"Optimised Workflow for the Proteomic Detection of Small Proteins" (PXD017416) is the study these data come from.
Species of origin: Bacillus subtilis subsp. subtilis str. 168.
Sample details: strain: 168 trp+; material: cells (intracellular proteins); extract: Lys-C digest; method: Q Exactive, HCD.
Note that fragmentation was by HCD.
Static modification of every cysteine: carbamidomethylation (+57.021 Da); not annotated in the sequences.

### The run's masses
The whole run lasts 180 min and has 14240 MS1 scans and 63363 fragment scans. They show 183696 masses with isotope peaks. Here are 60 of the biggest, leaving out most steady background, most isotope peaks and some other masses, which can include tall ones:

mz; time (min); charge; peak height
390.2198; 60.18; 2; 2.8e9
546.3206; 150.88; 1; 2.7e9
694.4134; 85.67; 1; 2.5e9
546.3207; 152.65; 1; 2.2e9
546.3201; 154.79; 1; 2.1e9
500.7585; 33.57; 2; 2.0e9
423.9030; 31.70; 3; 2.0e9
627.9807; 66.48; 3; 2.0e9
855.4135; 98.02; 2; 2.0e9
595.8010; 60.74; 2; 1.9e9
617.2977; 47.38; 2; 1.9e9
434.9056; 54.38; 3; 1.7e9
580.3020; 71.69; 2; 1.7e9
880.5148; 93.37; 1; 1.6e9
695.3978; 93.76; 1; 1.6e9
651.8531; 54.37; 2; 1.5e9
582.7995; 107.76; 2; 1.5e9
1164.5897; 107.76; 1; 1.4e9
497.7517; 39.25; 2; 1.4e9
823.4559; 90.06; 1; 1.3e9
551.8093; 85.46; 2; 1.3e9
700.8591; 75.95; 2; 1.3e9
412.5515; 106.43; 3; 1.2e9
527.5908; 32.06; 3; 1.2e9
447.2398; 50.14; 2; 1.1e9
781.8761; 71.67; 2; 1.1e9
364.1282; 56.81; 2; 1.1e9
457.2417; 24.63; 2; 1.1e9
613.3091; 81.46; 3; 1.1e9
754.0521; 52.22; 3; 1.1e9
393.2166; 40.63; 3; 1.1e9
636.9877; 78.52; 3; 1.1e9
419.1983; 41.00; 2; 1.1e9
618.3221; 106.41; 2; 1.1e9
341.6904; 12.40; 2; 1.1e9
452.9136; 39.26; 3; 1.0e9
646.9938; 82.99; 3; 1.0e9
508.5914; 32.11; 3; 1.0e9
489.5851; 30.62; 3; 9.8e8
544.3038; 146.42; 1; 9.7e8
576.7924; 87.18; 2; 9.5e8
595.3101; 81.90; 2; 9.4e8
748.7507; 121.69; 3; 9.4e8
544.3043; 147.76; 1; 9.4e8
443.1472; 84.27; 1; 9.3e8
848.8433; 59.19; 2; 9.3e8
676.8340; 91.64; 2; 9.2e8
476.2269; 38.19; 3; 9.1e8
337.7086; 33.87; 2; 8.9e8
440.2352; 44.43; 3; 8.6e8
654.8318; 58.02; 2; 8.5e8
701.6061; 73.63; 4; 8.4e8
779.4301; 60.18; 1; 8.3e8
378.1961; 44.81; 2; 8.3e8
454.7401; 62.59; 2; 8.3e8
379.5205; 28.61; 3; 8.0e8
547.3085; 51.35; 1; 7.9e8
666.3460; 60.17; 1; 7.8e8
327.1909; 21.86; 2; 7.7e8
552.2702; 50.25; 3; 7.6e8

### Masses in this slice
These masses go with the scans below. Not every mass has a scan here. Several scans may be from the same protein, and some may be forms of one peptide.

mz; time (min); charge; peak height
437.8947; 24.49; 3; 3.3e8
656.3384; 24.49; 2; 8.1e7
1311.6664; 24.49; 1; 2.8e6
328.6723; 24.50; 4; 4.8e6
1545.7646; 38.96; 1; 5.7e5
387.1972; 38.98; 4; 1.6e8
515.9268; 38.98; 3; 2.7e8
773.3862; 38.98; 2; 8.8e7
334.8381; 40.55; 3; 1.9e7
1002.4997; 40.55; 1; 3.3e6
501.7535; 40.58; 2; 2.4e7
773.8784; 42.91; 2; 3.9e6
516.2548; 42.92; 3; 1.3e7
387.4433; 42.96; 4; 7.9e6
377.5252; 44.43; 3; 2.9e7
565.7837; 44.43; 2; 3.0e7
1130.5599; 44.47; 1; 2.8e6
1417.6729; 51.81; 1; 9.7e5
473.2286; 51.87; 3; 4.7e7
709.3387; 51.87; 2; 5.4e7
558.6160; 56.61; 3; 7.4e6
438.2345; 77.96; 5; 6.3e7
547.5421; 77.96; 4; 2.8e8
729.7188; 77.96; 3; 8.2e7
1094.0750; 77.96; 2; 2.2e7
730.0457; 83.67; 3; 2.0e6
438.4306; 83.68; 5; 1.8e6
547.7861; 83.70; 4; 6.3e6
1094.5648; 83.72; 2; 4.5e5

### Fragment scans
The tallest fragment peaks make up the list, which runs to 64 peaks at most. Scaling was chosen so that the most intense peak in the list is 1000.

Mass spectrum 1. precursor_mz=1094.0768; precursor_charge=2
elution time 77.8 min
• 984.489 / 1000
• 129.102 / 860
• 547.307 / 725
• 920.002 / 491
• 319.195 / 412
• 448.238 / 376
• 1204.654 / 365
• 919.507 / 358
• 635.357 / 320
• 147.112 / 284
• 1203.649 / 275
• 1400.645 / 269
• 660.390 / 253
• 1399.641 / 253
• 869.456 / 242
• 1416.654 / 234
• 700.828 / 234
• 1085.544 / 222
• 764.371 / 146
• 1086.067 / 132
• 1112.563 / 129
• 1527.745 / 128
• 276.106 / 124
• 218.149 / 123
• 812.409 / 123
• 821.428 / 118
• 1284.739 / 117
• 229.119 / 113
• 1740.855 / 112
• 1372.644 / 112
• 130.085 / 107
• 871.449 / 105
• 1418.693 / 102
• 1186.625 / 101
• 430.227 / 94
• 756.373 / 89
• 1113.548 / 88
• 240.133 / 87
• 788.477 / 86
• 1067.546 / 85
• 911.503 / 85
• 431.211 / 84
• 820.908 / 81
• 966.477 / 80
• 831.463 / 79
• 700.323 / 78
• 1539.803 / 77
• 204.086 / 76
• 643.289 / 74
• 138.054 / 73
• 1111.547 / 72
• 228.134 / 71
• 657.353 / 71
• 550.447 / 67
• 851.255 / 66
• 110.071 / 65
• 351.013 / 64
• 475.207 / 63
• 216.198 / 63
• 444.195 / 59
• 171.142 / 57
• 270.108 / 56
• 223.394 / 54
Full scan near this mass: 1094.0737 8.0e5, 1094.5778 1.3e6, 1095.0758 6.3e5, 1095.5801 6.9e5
Fragment ions: 147.112 (y1 +K), 218.149 (y2 +A), 319.195 (y3 +T), 448.238 (y4 +E), 547.307 (y5 +V), 660.390 (y6 +I), 788.477 (y7 +K), 1203.649 (y11), 919.507 (y16 2+), 643.289 (b5), 756.373 (b6 +I), 869.456 (b7 +L), 984.489 (b8 +D), 1112.563 (b9 +Q), 1399.641 (b12 +SAE), 700.323 (b12 2+), 1527.745 (b13 +K), 764.371 (b13 2+), 820.908 (b14 2+ +I), 129.102 (y1-H2O), 130.085 (y1-NH3), 430.227 (y4-H2O), 431.211 (y4-NH3), 1186.625 (y11-NH3), 966.477 (b8-H2O), 812.409 (b14-NH3 2+), 1085.544 (parent-NH3 2+), 229.119 (internal LD), 110.071 (Imm-H), 920.002 (y16 2+ M+1), 1204.654 (y11 M+1), 1400.645 (b12 M+1)
Peptide call: AYDHRILDQSAEKIVETAK (99%)
From: Small ribosomal subunit protein uS10 (rpsJ, P21471)

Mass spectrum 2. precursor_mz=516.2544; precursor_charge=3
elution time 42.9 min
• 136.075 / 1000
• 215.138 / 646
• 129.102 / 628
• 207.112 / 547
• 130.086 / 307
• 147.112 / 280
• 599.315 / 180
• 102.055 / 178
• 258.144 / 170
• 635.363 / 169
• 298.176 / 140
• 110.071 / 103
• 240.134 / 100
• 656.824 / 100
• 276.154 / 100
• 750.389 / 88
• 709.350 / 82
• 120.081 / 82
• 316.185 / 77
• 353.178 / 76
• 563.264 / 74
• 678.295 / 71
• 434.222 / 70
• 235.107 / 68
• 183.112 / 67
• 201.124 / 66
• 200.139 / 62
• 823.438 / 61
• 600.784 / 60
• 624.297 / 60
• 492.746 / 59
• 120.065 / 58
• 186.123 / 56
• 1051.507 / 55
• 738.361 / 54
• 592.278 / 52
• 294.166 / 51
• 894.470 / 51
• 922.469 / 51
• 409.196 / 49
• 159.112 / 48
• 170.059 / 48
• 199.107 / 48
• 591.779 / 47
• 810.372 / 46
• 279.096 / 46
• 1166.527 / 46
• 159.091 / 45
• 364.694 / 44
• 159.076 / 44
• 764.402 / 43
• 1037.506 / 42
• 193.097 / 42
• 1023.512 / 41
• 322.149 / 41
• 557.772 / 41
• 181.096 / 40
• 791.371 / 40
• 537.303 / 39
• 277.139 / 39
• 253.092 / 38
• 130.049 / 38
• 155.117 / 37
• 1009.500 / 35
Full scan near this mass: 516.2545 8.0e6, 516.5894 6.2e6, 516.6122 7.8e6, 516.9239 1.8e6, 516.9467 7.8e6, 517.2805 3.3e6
Relative to scan 1, this peptide measures about 640.40 Da lighter. Shared peaks include that scan's y1. Shifted by that mass, divided by the ion's charge: that scan's y11 to 563.264 (y5 here), y16 2+ to 599.315 (y10 2+ here).
Fragment ions: 147.112 (y1 +K), 276.154 (y2 +E), 434.222 (y4 +SA), 563.264 (y5 +Q[+0.9840]), 678.295 (y6 +D), 791.371 (y7 +L), 599.315 (y10 2+ +HRI), 656.824 (y11 2+ +D), 738.361 (y12 2+ +Y), 235.107 (b2 +AY), 322.149 (b5 2+ +DHR), 492.746 (b8 2+ +ILD), 600.784 (b10 2+ +Q[+0.9840]S), 129.102 (y1-H2O), 130.086 (y1-NH3), 258.144 (y2-H2O), 591.779 (b10-H2O 2+), 592.278 (b10-NH3 2+), 207.112 (a2), 159.076 (internal SA), 253.092 (internal DH), 279.096 (internal YD), 294.166 (internal HR), 409.196 (internal DHR), 102.055 (Imm-E), 110.071 (Imm-H), 136.075 (Imm-Y)
Peptide call: AYDHRILDQ[+0.9840]SAEK (99%)
From: Small ribosomal subunit protein uS10 (rpsJ, P21471)

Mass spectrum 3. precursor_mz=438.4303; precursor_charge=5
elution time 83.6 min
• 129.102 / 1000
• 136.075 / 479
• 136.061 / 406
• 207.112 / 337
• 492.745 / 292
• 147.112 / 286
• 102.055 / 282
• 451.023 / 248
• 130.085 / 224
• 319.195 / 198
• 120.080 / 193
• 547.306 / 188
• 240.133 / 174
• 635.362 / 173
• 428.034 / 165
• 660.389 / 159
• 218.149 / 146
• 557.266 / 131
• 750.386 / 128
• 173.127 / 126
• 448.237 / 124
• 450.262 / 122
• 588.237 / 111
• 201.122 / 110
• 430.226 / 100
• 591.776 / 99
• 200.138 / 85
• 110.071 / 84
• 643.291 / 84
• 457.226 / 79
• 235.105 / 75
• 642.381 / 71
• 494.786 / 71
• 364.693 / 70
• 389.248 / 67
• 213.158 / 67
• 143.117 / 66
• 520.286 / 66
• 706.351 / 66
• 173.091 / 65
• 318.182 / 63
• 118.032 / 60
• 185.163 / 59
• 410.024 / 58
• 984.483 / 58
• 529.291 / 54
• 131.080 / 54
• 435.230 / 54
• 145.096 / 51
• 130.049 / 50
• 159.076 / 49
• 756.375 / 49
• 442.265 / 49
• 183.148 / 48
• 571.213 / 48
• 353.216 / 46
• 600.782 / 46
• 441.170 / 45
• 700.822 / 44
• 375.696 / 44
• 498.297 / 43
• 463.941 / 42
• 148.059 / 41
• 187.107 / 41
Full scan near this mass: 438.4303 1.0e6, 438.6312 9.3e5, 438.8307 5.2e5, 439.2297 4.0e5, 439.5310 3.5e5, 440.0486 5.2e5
Relative to scan 1, this peptide measures about 0.98 Da heavier. The peaks in common include scan 1's b6, b8, y1, y2, y3, y4, y5 and y6. Shifted by that mass, divided by the ion's charge: that scan's b12 2+ to 700.822.
Fragment ions: 147.112 (y1 +K), 218.149 (y2 +A), 319.195 (y3 +T), 448.237 (y4 +E), 547.306 (y5 +V), 660.389 (y6 +I), 494.786 (y9 2+ +AEK), 235.105 (b2 +AY), 643.291 (b5 +DHR), 756.375 (b6 +I), 435.230 (b7 2+ +L), 984.483 (b8 +D), 492.745 (b8 2+), 557.266 (b9 2+ +Q[+0.9840]), 600.782 (b10 2+ +S), 700.822 (b12 2+ +AE), 129.102 (y1-H2O), 130.085 (y1-NH3), 200.138 (y2-H2O), 201.122 (y2-NH3), 430.226 (y4-H2O), 529.291 (y5-H2O), 642.381 (y6-H2O), 450.262 (y8-H2O 2+), 591.776 (b10-H2O 2+), 207.112 (a2), 131.080 (internal SA-CO), 145.096 (internal TA-CO), 159.076 (internal SA), 173.091 (internal TA), 185.163 (internal IV-CO), 213.158 (internal IV), 442.265 (internal AEKI), 498.297 (internal RILD), 102.055 (Imm-E), 110.071 (Imm-H), 136.075 (Imm-Y)
Peptide call: AYDHRILDQ[+0.9840]SAEKIVETAK (99%)
From: Small ribosomal subunit protein uS10 (rpsJ, P21471)

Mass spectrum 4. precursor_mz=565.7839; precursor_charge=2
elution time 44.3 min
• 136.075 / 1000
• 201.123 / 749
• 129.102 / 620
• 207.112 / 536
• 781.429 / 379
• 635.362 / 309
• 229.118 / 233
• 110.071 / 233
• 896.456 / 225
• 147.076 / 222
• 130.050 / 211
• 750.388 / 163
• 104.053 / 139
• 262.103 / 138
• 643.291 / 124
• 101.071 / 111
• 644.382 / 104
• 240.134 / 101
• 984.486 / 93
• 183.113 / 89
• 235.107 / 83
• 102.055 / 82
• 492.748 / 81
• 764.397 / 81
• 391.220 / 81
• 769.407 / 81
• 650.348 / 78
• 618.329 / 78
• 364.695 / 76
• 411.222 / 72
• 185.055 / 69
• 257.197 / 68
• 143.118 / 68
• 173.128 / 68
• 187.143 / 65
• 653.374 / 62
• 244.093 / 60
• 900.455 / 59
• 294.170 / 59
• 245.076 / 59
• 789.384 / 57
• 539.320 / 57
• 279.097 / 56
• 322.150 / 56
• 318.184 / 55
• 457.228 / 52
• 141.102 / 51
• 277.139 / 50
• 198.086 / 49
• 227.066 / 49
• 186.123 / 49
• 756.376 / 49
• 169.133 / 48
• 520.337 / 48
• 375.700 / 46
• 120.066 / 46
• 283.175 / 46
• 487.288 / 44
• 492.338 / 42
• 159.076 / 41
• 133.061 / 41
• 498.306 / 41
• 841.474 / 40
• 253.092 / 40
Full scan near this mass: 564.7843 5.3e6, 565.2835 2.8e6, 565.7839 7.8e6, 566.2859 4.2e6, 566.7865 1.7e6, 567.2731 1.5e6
Compared with scan 1, this peptide measures about 1056.59 Da lighter. Shared peaks include that scan's b5, b6 and b8. Moved by the same mass, divided by the ion's charge: that scan's y16 2+ to 391.220 (y6 2+ here).
Fragment ions: 147.076 (y1 +Q), 262.103 (y2 +D), 781.429 (y6), 391.220 (y6 2+), 896.456 (y7 +D), 235.107 (b2 +AY), 643.291 (b5 +DHR), 322.150 (b5 2+), 756.376 (b6 +I), 984.486 (b8 +LD), 492.748 (b8 2+), 130.050 (y1-NH3), 244.093 (y2-H2O), 245.076 (y2-NH3), 764.397 (y6-NH3), 207.112 (a2), 201.123 (internal LD-CO), 229.118 (internal LD), 253.092 (internal DH), 279.097 (internal YD), 520.337 (internal HRIL), 101.071 (Imm-Q), 110.071 (Imm-H), 136.075 (Imm-Y)
Peptide call: AYDHRILDQ (99%)
From: Small ribosomal subunit protein uS10 (rpsJ, P21471)

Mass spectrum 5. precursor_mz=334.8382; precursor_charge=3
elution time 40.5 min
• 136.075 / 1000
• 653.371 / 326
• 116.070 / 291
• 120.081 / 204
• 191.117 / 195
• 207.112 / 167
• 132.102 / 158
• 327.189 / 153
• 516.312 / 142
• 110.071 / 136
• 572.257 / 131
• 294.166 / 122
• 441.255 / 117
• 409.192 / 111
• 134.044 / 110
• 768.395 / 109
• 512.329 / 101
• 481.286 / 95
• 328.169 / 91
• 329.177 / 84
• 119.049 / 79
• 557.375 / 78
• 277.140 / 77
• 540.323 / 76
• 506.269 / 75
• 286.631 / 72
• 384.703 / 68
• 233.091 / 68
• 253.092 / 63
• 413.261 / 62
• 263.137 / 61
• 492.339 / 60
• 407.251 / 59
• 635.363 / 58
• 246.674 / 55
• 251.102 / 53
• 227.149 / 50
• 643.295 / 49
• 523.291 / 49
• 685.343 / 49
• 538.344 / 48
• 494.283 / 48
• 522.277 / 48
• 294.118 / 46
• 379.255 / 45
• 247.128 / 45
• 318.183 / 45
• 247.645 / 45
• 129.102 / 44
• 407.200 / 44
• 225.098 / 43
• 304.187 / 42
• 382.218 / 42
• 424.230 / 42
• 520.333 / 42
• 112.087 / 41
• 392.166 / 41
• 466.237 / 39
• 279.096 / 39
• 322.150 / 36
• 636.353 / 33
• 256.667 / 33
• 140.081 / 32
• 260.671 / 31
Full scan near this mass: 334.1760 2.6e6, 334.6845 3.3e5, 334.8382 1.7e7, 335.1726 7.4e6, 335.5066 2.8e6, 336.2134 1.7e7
Relative to scan 4, the neutral mass is about 128.06 Da lighter. The peaks in common include scan 4's b5 and b5 2+. Shifted by that mass, divided by the ion's charge: that scan's y2 to 134.044 (y1 here), y6 to 653.371 (y5 here), y6 2+ to 327.189 (y5 2+ here), y7 to 768.395 (y6 here).
Fragment ions: 134.044 (y1 +D), 247.128 (y2 +L), 516.312 (y4 +RI), 653.371 (y5 +H), 327.189 (y5 2+), 768.395 (y6 +D), 384.703 (y6 2+), 466.237 (y7 2+ +Y), 643.295 (b5), 322.150 (b5 2+), 635.363 (y5-H2O), 318.183 (y5-H2O 2+), 207.112 (a2), 225.098 (internal DH-CO), 251.102 (internal YD-CO), 253.092 (internal DH), 279.096 (internal YD), 294.166 (internal HR), 407.251 (internal HRI), 409.192 (internal DHR), 520.333 (internal HRIL), 522.277 (internal DHRI), 572.257 (internal YDHR), 110.071 (Imm-H), 112.087 (Imm-R-NH3), 136.075 (Imm-Y)
Peptide call: AYDHRILD (99%)
From: Small ribosomal subunit protein uS10 (rpsJ, P21471)

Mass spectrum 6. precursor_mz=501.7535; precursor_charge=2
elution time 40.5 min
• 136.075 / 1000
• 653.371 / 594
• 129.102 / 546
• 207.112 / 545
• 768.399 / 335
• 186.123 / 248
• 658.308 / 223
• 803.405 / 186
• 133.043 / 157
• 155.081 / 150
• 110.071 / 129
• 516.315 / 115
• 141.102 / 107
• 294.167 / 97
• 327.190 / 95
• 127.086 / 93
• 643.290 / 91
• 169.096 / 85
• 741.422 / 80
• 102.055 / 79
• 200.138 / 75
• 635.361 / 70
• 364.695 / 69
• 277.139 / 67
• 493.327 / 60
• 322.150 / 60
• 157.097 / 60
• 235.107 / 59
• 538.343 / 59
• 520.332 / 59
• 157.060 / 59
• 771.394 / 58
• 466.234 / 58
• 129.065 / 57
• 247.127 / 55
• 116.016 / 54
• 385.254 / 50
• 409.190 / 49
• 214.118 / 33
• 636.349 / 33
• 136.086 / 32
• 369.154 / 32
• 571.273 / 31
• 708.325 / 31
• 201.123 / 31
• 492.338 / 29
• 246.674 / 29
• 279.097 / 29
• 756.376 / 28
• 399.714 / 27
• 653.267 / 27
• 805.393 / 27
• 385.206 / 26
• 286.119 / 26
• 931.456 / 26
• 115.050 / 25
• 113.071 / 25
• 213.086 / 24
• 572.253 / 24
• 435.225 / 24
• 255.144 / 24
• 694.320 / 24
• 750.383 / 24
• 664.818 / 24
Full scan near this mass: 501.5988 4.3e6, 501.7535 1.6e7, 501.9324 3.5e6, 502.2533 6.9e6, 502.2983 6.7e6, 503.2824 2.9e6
Same neutral mass as scan 5, at another charge and at about the same time. Shared peaks include scan 5's b5, b5 2+, y2, y4, y5, y5 2+, y6 and y7 2+.
Fragment ions: 247.127 (y2 +LD), 516.315 (y4 +RI), 653.371 (y5 +H), 327.190 (y5 2+), 768.399 (y6 +D), 931.456 (y7 +Y), 466.234 (y7 2+), 235.107 (b2 +AY), 643.290 (b5 +DHR), 322.150 (b5 2+), 756.376 (b6 +I), 635.361 (y5-H2O), 636.349 (y5-NH3), 750.383 (y6-H2O), 207.112 (a2), 279.097 (internal YD), 294.167 (internal HR), 409.190 (internal DHR), 520.332 (internal HRIL), 572.253 (internal YDHR), 110.071 (Imm-H), 136.075 (Imm-Y)
Peptide call: AYDHRILD (99%)
From: Small ribosomal subunit protein uS10 (rpsJ, P21471)

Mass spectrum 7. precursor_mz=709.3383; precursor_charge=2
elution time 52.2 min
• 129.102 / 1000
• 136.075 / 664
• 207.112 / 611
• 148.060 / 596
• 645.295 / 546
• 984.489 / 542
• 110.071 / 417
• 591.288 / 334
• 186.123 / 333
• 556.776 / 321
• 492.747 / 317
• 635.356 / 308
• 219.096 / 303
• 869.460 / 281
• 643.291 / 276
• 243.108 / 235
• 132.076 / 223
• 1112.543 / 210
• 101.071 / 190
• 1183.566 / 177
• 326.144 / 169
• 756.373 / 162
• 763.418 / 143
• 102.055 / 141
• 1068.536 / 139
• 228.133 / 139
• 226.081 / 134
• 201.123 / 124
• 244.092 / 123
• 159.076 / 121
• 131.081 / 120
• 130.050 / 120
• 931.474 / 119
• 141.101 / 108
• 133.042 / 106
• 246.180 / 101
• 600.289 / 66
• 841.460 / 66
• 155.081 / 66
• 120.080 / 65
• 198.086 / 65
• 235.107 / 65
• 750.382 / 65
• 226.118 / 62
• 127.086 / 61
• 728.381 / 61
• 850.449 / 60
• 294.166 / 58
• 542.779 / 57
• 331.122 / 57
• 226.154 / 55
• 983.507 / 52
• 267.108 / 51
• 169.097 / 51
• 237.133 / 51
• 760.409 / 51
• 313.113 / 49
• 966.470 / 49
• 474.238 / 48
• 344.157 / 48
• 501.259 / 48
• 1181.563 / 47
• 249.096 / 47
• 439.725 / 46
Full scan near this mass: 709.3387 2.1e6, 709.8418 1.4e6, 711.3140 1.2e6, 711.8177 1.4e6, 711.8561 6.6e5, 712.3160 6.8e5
Against scan 4, the neutral mass is about 287.11 Da heavier. The peaks in common include that scan's b2, b5, b6, b8 and b8 2+. Moved by the same mass: scan 4's y6 to 1068.536 (y9 here), y7 to 1183.566 (y10 here).
Fragment ions: 148.060 (y1 +E), 219.096 (y2 +A), 931.474 (y8), 1068.536 (y9 +H), 1183.566 (y10 +D), 235.107 (b2 +AY), 643.291 (b5 +DHR), 756.373 (b6 +I), 869.460 (b7 +L), 984.489 (b8 +D), 492.747 (b8 2+), 1112.543 (b9 +Q), 556.776 (b9 2+), 600.289 (b10 2+ +S), 130.050 (y1-H2O), 966.470 (b8-H2O), 1181.563 (b10-H2O), 591.288 (b10-H2O 2+), 207.112 (a2), 728.381 (a6), 841.460 (a7), 131.081 (internal SA-CO), 159.076 (internal SA), 244.092 (internal DQ), 294.166 (internal HR), 313.113 (internal DQS-H2O), 331.122 (internal DQS), 101.071 (Imm-Q), 102.055 (Imm-E), 110.071 (Imm-H), 136.075 (Imm-Y)
Peptide call: AYDHRILDQSAE (99%)
From: Small ribosomal subunit protein uS10 (rpsJ, P21471)

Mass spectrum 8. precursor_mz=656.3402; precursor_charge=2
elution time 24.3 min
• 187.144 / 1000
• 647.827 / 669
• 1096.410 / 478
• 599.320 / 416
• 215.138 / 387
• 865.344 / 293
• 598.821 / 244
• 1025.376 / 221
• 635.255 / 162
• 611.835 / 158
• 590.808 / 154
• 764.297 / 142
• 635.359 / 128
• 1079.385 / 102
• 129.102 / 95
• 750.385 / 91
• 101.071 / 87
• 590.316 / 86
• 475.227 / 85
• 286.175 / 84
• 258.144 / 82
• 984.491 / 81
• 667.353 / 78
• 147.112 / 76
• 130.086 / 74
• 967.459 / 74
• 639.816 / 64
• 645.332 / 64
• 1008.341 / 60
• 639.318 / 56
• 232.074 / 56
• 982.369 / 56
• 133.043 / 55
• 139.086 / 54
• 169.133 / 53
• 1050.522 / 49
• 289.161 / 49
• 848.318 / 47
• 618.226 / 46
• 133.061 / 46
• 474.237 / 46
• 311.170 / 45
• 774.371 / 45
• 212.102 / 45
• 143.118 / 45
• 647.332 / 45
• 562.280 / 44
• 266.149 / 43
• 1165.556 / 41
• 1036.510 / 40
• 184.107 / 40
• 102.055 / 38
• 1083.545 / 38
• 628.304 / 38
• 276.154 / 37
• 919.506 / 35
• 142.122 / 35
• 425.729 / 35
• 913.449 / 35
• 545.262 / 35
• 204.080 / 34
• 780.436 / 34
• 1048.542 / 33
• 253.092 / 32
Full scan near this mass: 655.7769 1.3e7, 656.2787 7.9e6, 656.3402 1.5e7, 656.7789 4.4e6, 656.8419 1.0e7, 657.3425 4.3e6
Fragment ions: 147.112 (y1 +K), 276.154 (y2 +E), 562.280 (y5 +QSA), 598.821 (y10 2+), 253.092 (b2 +DH), 635.359 (b5 +RIL), 750.385 (b6 +D), 1036.510 (b9 +QSA), 1165.556 (b10 +E), 129.102 (y1-H2O), 130.086 (y1-NH3), 258.144 (y2-H2O), 474.237 (b8-H2O 2+), 647.332 (parent-H2O 2+), 101.071 (Imm-Q), 102.055 (Imm-E)
Peptide call: DHRILDQSAEK (90%)
From: Small ribosomal subunit protein uS10 (rpsJ, P21471)

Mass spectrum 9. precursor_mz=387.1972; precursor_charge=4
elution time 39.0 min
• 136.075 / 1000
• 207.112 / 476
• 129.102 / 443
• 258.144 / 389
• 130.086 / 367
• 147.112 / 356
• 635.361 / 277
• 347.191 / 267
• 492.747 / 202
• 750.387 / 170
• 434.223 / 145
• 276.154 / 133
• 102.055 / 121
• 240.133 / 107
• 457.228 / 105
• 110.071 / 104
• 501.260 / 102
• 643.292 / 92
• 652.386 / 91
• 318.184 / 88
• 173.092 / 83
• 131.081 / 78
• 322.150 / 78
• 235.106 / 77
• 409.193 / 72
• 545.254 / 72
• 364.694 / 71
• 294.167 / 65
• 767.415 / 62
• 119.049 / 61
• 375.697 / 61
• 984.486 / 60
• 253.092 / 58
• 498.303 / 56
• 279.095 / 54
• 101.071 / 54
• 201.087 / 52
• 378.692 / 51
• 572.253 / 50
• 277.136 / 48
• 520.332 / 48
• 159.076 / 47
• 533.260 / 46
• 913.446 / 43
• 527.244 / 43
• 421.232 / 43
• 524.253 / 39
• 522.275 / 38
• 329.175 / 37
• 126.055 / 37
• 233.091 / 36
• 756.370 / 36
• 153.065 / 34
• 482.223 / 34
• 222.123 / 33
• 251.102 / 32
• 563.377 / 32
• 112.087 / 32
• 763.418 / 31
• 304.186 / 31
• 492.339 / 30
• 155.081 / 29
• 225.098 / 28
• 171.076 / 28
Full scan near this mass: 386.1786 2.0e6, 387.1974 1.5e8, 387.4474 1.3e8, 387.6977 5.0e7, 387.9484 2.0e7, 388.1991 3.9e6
Against scan 2, the neutral mass is about 0.98 Da lighter. Shared peaks include that scan's b2, b5 2+, b8 2+, y1, y2 and y4.
Fragment ions: 147.112 (y1 +K), 276.154 (y2 +E), 347.191 (y3 +A), 434.223 (y4 +S), 235.106 (b2 +AY), 643.292 (b5 +DHR), 322.150 (b5 2+), 756.370 (b6 +I), 378.692 (b6 2+), 984.486 (b8 +LD), 492.747 (b8 2+), 129.102 (y1-H2O), 130.086 (y1-NH3), 258.144 (y2-H2O), 545.254 (y5-NH3), 207.112 (a2), 131.081 (internal SA-CO), 159.076 (internal SA), 173.092 (internal AE-CO), 201.087 (internal AE), 225.098 (internal DH-CO), 251.102 (internal YD-CO), 253.092 (internal DH), 279.095 (internal YD), 294.167 (internal HR), 409.193 (internal DHR), 498.303 (internal RILD), 520.332 (internal HRIL), 522.275 (internal DHRI), 572.253 (internal YDHR), 101.071 (Imm-Q), 102.055 (Imm-E), 110.071 (Imm-H), 112.087 (Imm-R-NH3), 136.075 (Imm-Y)
Peptide call: AYDHRILDQSAEK (99%)
From: Small ribosomal subunit protein uS10 (rpsJ, P21471)

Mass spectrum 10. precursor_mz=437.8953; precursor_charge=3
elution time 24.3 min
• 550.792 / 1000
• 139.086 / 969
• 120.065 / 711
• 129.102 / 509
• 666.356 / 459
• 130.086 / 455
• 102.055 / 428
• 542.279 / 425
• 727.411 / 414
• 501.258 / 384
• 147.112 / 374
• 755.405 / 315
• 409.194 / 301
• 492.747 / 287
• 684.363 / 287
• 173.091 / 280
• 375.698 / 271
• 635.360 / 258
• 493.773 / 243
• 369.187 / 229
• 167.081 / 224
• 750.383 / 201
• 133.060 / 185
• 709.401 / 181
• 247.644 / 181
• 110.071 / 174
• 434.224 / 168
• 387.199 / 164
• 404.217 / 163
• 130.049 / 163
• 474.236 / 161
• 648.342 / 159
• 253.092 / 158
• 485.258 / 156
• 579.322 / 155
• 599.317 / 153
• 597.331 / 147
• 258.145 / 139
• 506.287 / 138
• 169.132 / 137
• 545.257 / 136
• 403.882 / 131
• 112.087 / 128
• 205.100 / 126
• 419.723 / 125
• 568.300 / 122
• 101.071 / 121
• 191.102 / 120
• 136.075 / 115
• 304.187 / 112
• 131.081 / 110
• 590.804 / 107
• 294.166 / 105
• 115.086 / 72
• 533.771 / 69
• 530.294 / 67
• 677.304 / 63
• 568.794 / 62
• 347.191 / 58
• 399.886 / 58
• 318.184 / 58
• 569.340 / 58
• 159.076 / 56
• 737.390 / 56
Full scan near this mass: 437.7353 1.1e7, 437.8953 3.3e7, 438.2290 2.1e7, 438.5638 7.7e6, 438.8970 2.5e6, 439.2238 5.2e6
The same neutral mass as scan 8, in a different charge state and at about the same time. Shared peaks include that scan's b2, b5, b6 and y1.
Fragment ions: 147.112 (y1 +K), 347.191 (y3 +AE), 434.224 (y4 +S), 677.304 (y6 +DQ), 530.294 (y9 2+ +RIL), 253.092 (b2 +DH), 409.194 (b3 +R), 205.100 (b3 2+), 635.360 (b5 +IL), 318.184 (b5 2+), 750.383 (b6 +D), 375.698 (b6 2+), 129.102 (y1-H2O), 130.086 (y1-NH3), 258.145 (y2-H2O), 545.257 (y5-NH3), 474.236 (b8-H2O 2+), 101.071 (Imm-Q), 102.055 (Imm-E), 110.071 (Imm-H), 112.087 (Imm-R-NH3)
Peptide call: DHRILDQSAEK (99%)
From: Small ribosomal subunit protein uS10 (rpsJ, P21471)

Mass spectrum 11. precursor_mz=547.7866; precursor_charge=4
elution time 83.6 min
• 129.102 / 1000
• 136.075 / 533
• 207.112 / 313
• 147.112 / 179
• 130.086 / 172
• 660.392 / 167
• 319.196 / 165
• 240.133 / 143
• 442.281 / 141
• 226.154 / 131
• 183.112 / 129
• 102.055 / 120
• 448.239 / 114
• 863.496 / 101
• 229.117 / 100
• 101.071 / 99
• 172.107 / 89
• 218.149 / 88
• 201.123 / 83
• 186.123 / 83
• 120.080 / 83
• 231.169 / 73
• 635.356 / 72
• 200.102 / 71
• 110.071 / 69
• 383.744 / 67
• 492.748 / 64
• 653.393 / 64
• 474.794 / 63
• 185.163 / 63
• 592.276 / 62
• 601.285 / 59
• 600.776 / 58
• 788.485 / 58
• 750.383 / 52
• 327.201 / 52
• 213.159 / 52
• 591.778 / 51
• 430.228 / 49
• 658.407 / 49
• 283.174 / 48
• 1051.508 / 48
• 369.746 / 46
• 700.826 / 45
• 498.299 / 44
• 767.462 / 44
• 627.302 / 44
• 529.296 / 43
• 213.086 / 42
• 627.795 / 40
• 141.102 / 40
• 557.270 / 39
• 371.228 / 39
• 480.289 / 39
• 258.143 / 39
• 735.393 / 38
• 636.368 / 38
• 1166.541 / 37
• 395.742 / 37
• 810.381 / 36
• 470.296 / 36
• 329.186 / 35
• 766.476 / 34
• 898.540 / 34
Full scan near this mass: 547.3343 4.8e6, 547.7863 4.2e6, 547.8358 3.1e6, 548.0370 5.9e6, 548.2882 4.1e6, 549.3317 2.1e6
Same neutral mass as scan 3, at another charge and at about the same time. Shared peaks include that scan's b8 2+, b9 2+, b12 2+, y1, y2, y3, y4 and y6.
Fragment ions: 147.112 (y1 +K), 218.149 (y2 +A), 319.196 (y3 +T), 448.239 (y4 +E), 660.392 (y6 +IV), 788.485 (y7 +K), 492.748 (b8 2+), 557.270 (b9 2+ +Q[+0.9840]), 700.826 (b12 2+ +SAE), 129.102 (y1-H2O), 130.086 (y1-NH3), 201.123 (y2-NH3), 430.228 (y4-H2O), 529.296 (y5-H2O), 591.778 (b10-H2O 2+), 592.276 (b10-NH3 2+), 627.302 (b11-H2O 2+), 627.795 (b11-NH3 2+), 207.112 (a2), 371.228 (internal EKI), 470.296 (internal EKIV), 498.299 (internal RILD), 102.055 (Imm-E), 110.071 (Imm-H), 136.075 (Imm-Y)
Peptide call: AYDHRILDQ[+0.9840]SAEKIVETAK (95%)
From: Small ribosomal subunit protein uS10 (rpsJ, P21471)

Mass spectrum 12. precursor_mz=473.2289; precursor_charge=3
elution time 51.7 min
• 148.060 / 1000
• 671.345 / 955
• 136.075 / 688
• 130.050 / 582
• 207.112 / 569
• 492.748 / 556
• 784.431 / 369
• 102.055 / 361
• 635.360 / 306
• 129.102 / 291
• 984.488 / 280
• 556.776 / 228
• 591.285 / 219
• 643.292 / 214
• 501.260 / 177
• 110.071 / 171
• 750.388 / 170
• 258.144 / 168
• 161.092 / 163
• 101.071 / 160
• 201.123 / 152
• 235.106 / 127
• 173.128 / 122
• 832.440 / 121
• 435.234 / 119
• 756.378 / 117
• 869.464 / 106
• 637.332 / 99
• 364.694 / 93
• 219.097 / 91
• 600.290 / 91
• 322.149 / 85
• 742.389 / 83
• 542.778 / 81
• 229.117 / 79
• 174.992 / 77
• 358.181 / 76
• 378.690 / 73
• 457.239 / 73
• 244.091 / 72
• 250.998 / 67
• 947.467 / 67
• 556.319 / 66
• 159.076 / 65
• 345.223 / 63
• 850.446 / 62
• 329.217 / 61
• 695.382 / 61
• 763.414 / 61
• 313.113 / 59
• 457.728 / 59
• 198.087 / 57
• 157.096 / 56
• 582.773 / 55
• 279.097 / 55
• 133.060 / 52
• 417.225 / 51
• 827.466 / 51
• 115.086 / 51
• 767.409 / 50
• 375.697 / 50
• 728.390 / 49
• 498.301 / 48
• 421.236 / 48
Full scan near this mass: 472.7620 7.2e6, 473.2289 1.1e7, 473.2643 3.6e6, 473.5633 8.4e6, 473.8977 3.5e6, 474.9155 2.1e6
Same neutral mass as scan 7, in a different charge state and at about the same time. Recurring here: scan 7's b6, b7, b8, b8 2+, b9 2+, b10 2+, y1 and y2.
Fragment ions: 148.060 (y1 +E), 219.097 (y2 +A), 235.106 (b2 +AY), 643.292 (b5 +DHR), 322.149 (b5 2+), 756.378 (b6 +I), 378.690 (b6 2+), 869.464 (b7 +L), 435.234 (b7 2+), 984.488 (b8 +D), 492.748 (b8 2+), 556.776 (b9 2+ +Q), 600.290 (b10 2+ +S), 130.050 (y1-H2O), 457.239 (y8-H2O 2+), 457.728 (y8-NH3 2+), 591.285 (b10-H2O 2+), 207.112 (a2), 159.076 (internal SA), 201.123 (internal LD-CO), 229.117 (internal LD), 244.091 (internal DQ), 279.097 (internal YD), 498.301 (internal RILD), 101.071 (Imm-Q), 102.055 (Imm-E), 110.071 (Imm-H), 136.075 (Imm-Y)
Peptide call: AYDHRILDQSAE (99%)
From: Small ribosomal subunit protein uS10 (rpsJ, P21471)

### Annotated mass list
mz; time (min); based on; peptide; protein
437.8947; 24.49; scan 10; DHRILDQSAEK; rpsJ
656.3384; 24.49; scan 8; DHRILDQSAEK; rpsJ
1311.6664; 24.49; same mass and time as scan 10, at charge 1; DHRILDQSAEK; rpsJ
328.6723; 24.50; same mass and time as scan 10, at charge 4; DHRILDQSAEK; rpsJ
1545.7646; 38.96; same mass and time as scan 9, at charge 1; AYDHRILDQSAEK; rpsJ
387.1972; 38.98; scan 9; AYDHRILDQSAEK; rpsJ
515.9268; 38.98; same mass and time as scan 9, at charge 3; AYDHRILDQSAEK; rpsJ
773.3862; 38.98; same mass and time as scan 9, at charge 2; AYDHRILDQSAEK; rpsJ
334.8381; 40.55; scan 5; AYDHRILD; rpsJ
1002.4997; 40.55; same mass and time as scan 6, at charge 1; AYDHRILD; rpsJ
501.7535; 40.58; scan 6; AYDHRILD; rpsJ
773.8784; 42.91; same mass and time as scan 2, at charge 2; AYDHRILDQ[+0.9840]SAEK; rpsJ
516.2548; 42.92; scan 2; AYDHRILDQ[+0.9840]SAEK; rpsJ
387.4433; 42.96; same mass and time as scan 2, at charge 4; AYDHRILDQ[+0.9840]SAEK; rpsJ
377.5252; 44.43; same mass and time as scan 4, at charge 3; AYDHRILDQ; rpsJ
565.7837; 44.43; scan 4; AYDHRILDQ; rpsJ
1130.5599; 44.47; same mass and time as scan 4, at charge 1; AYDHRILDQ; rpsJ
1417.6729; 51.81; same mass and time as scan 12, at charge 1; AYDHRILDQSAE; rpsJ
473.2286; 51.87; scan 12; AYDHRILDQSAE; rpsJ
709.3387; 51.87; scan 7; AYDHRILDQSAE; rpsJ
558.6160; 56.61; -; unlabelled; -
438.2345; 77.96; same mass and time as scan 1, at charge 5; AYDHRILDQSAEKIVETAK; rpsJ
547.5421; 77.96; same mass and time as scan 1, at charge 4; AYDHRILDQSAEKIVETAK; rpsJ
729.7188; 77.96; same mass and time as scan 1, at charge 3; AYDHRILDQSAEKIVETAK; rpsJ
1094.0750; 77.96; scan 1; AYDHRILDQSAEKIVETAK; rpsJ
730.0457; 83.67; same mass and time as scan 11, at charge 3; AYDHRILDQ[+0.9840]SAEKIVETAK; rpsJ
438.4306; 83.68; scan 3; AYDHRILDQ[+0.9840]SAEKIVETAK; rpsJ
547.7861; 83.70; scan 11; AYDHRILDQ[+0.9840]SAEKIVETAK; rpsJ
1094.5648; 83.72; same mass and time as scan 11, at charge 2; AYDHRILDQ[+0.9840]SAEKIVETAK; rpsJ

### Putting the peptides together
- Scans 1, 2, 3, 4, 5, 6, 7, 8, 9, 10, 11 and 12: 6 peptides of Small ribosomal subunit protein uS10 (rpsJ, P21471). These scans cover residues 12-30 of its 102 residues.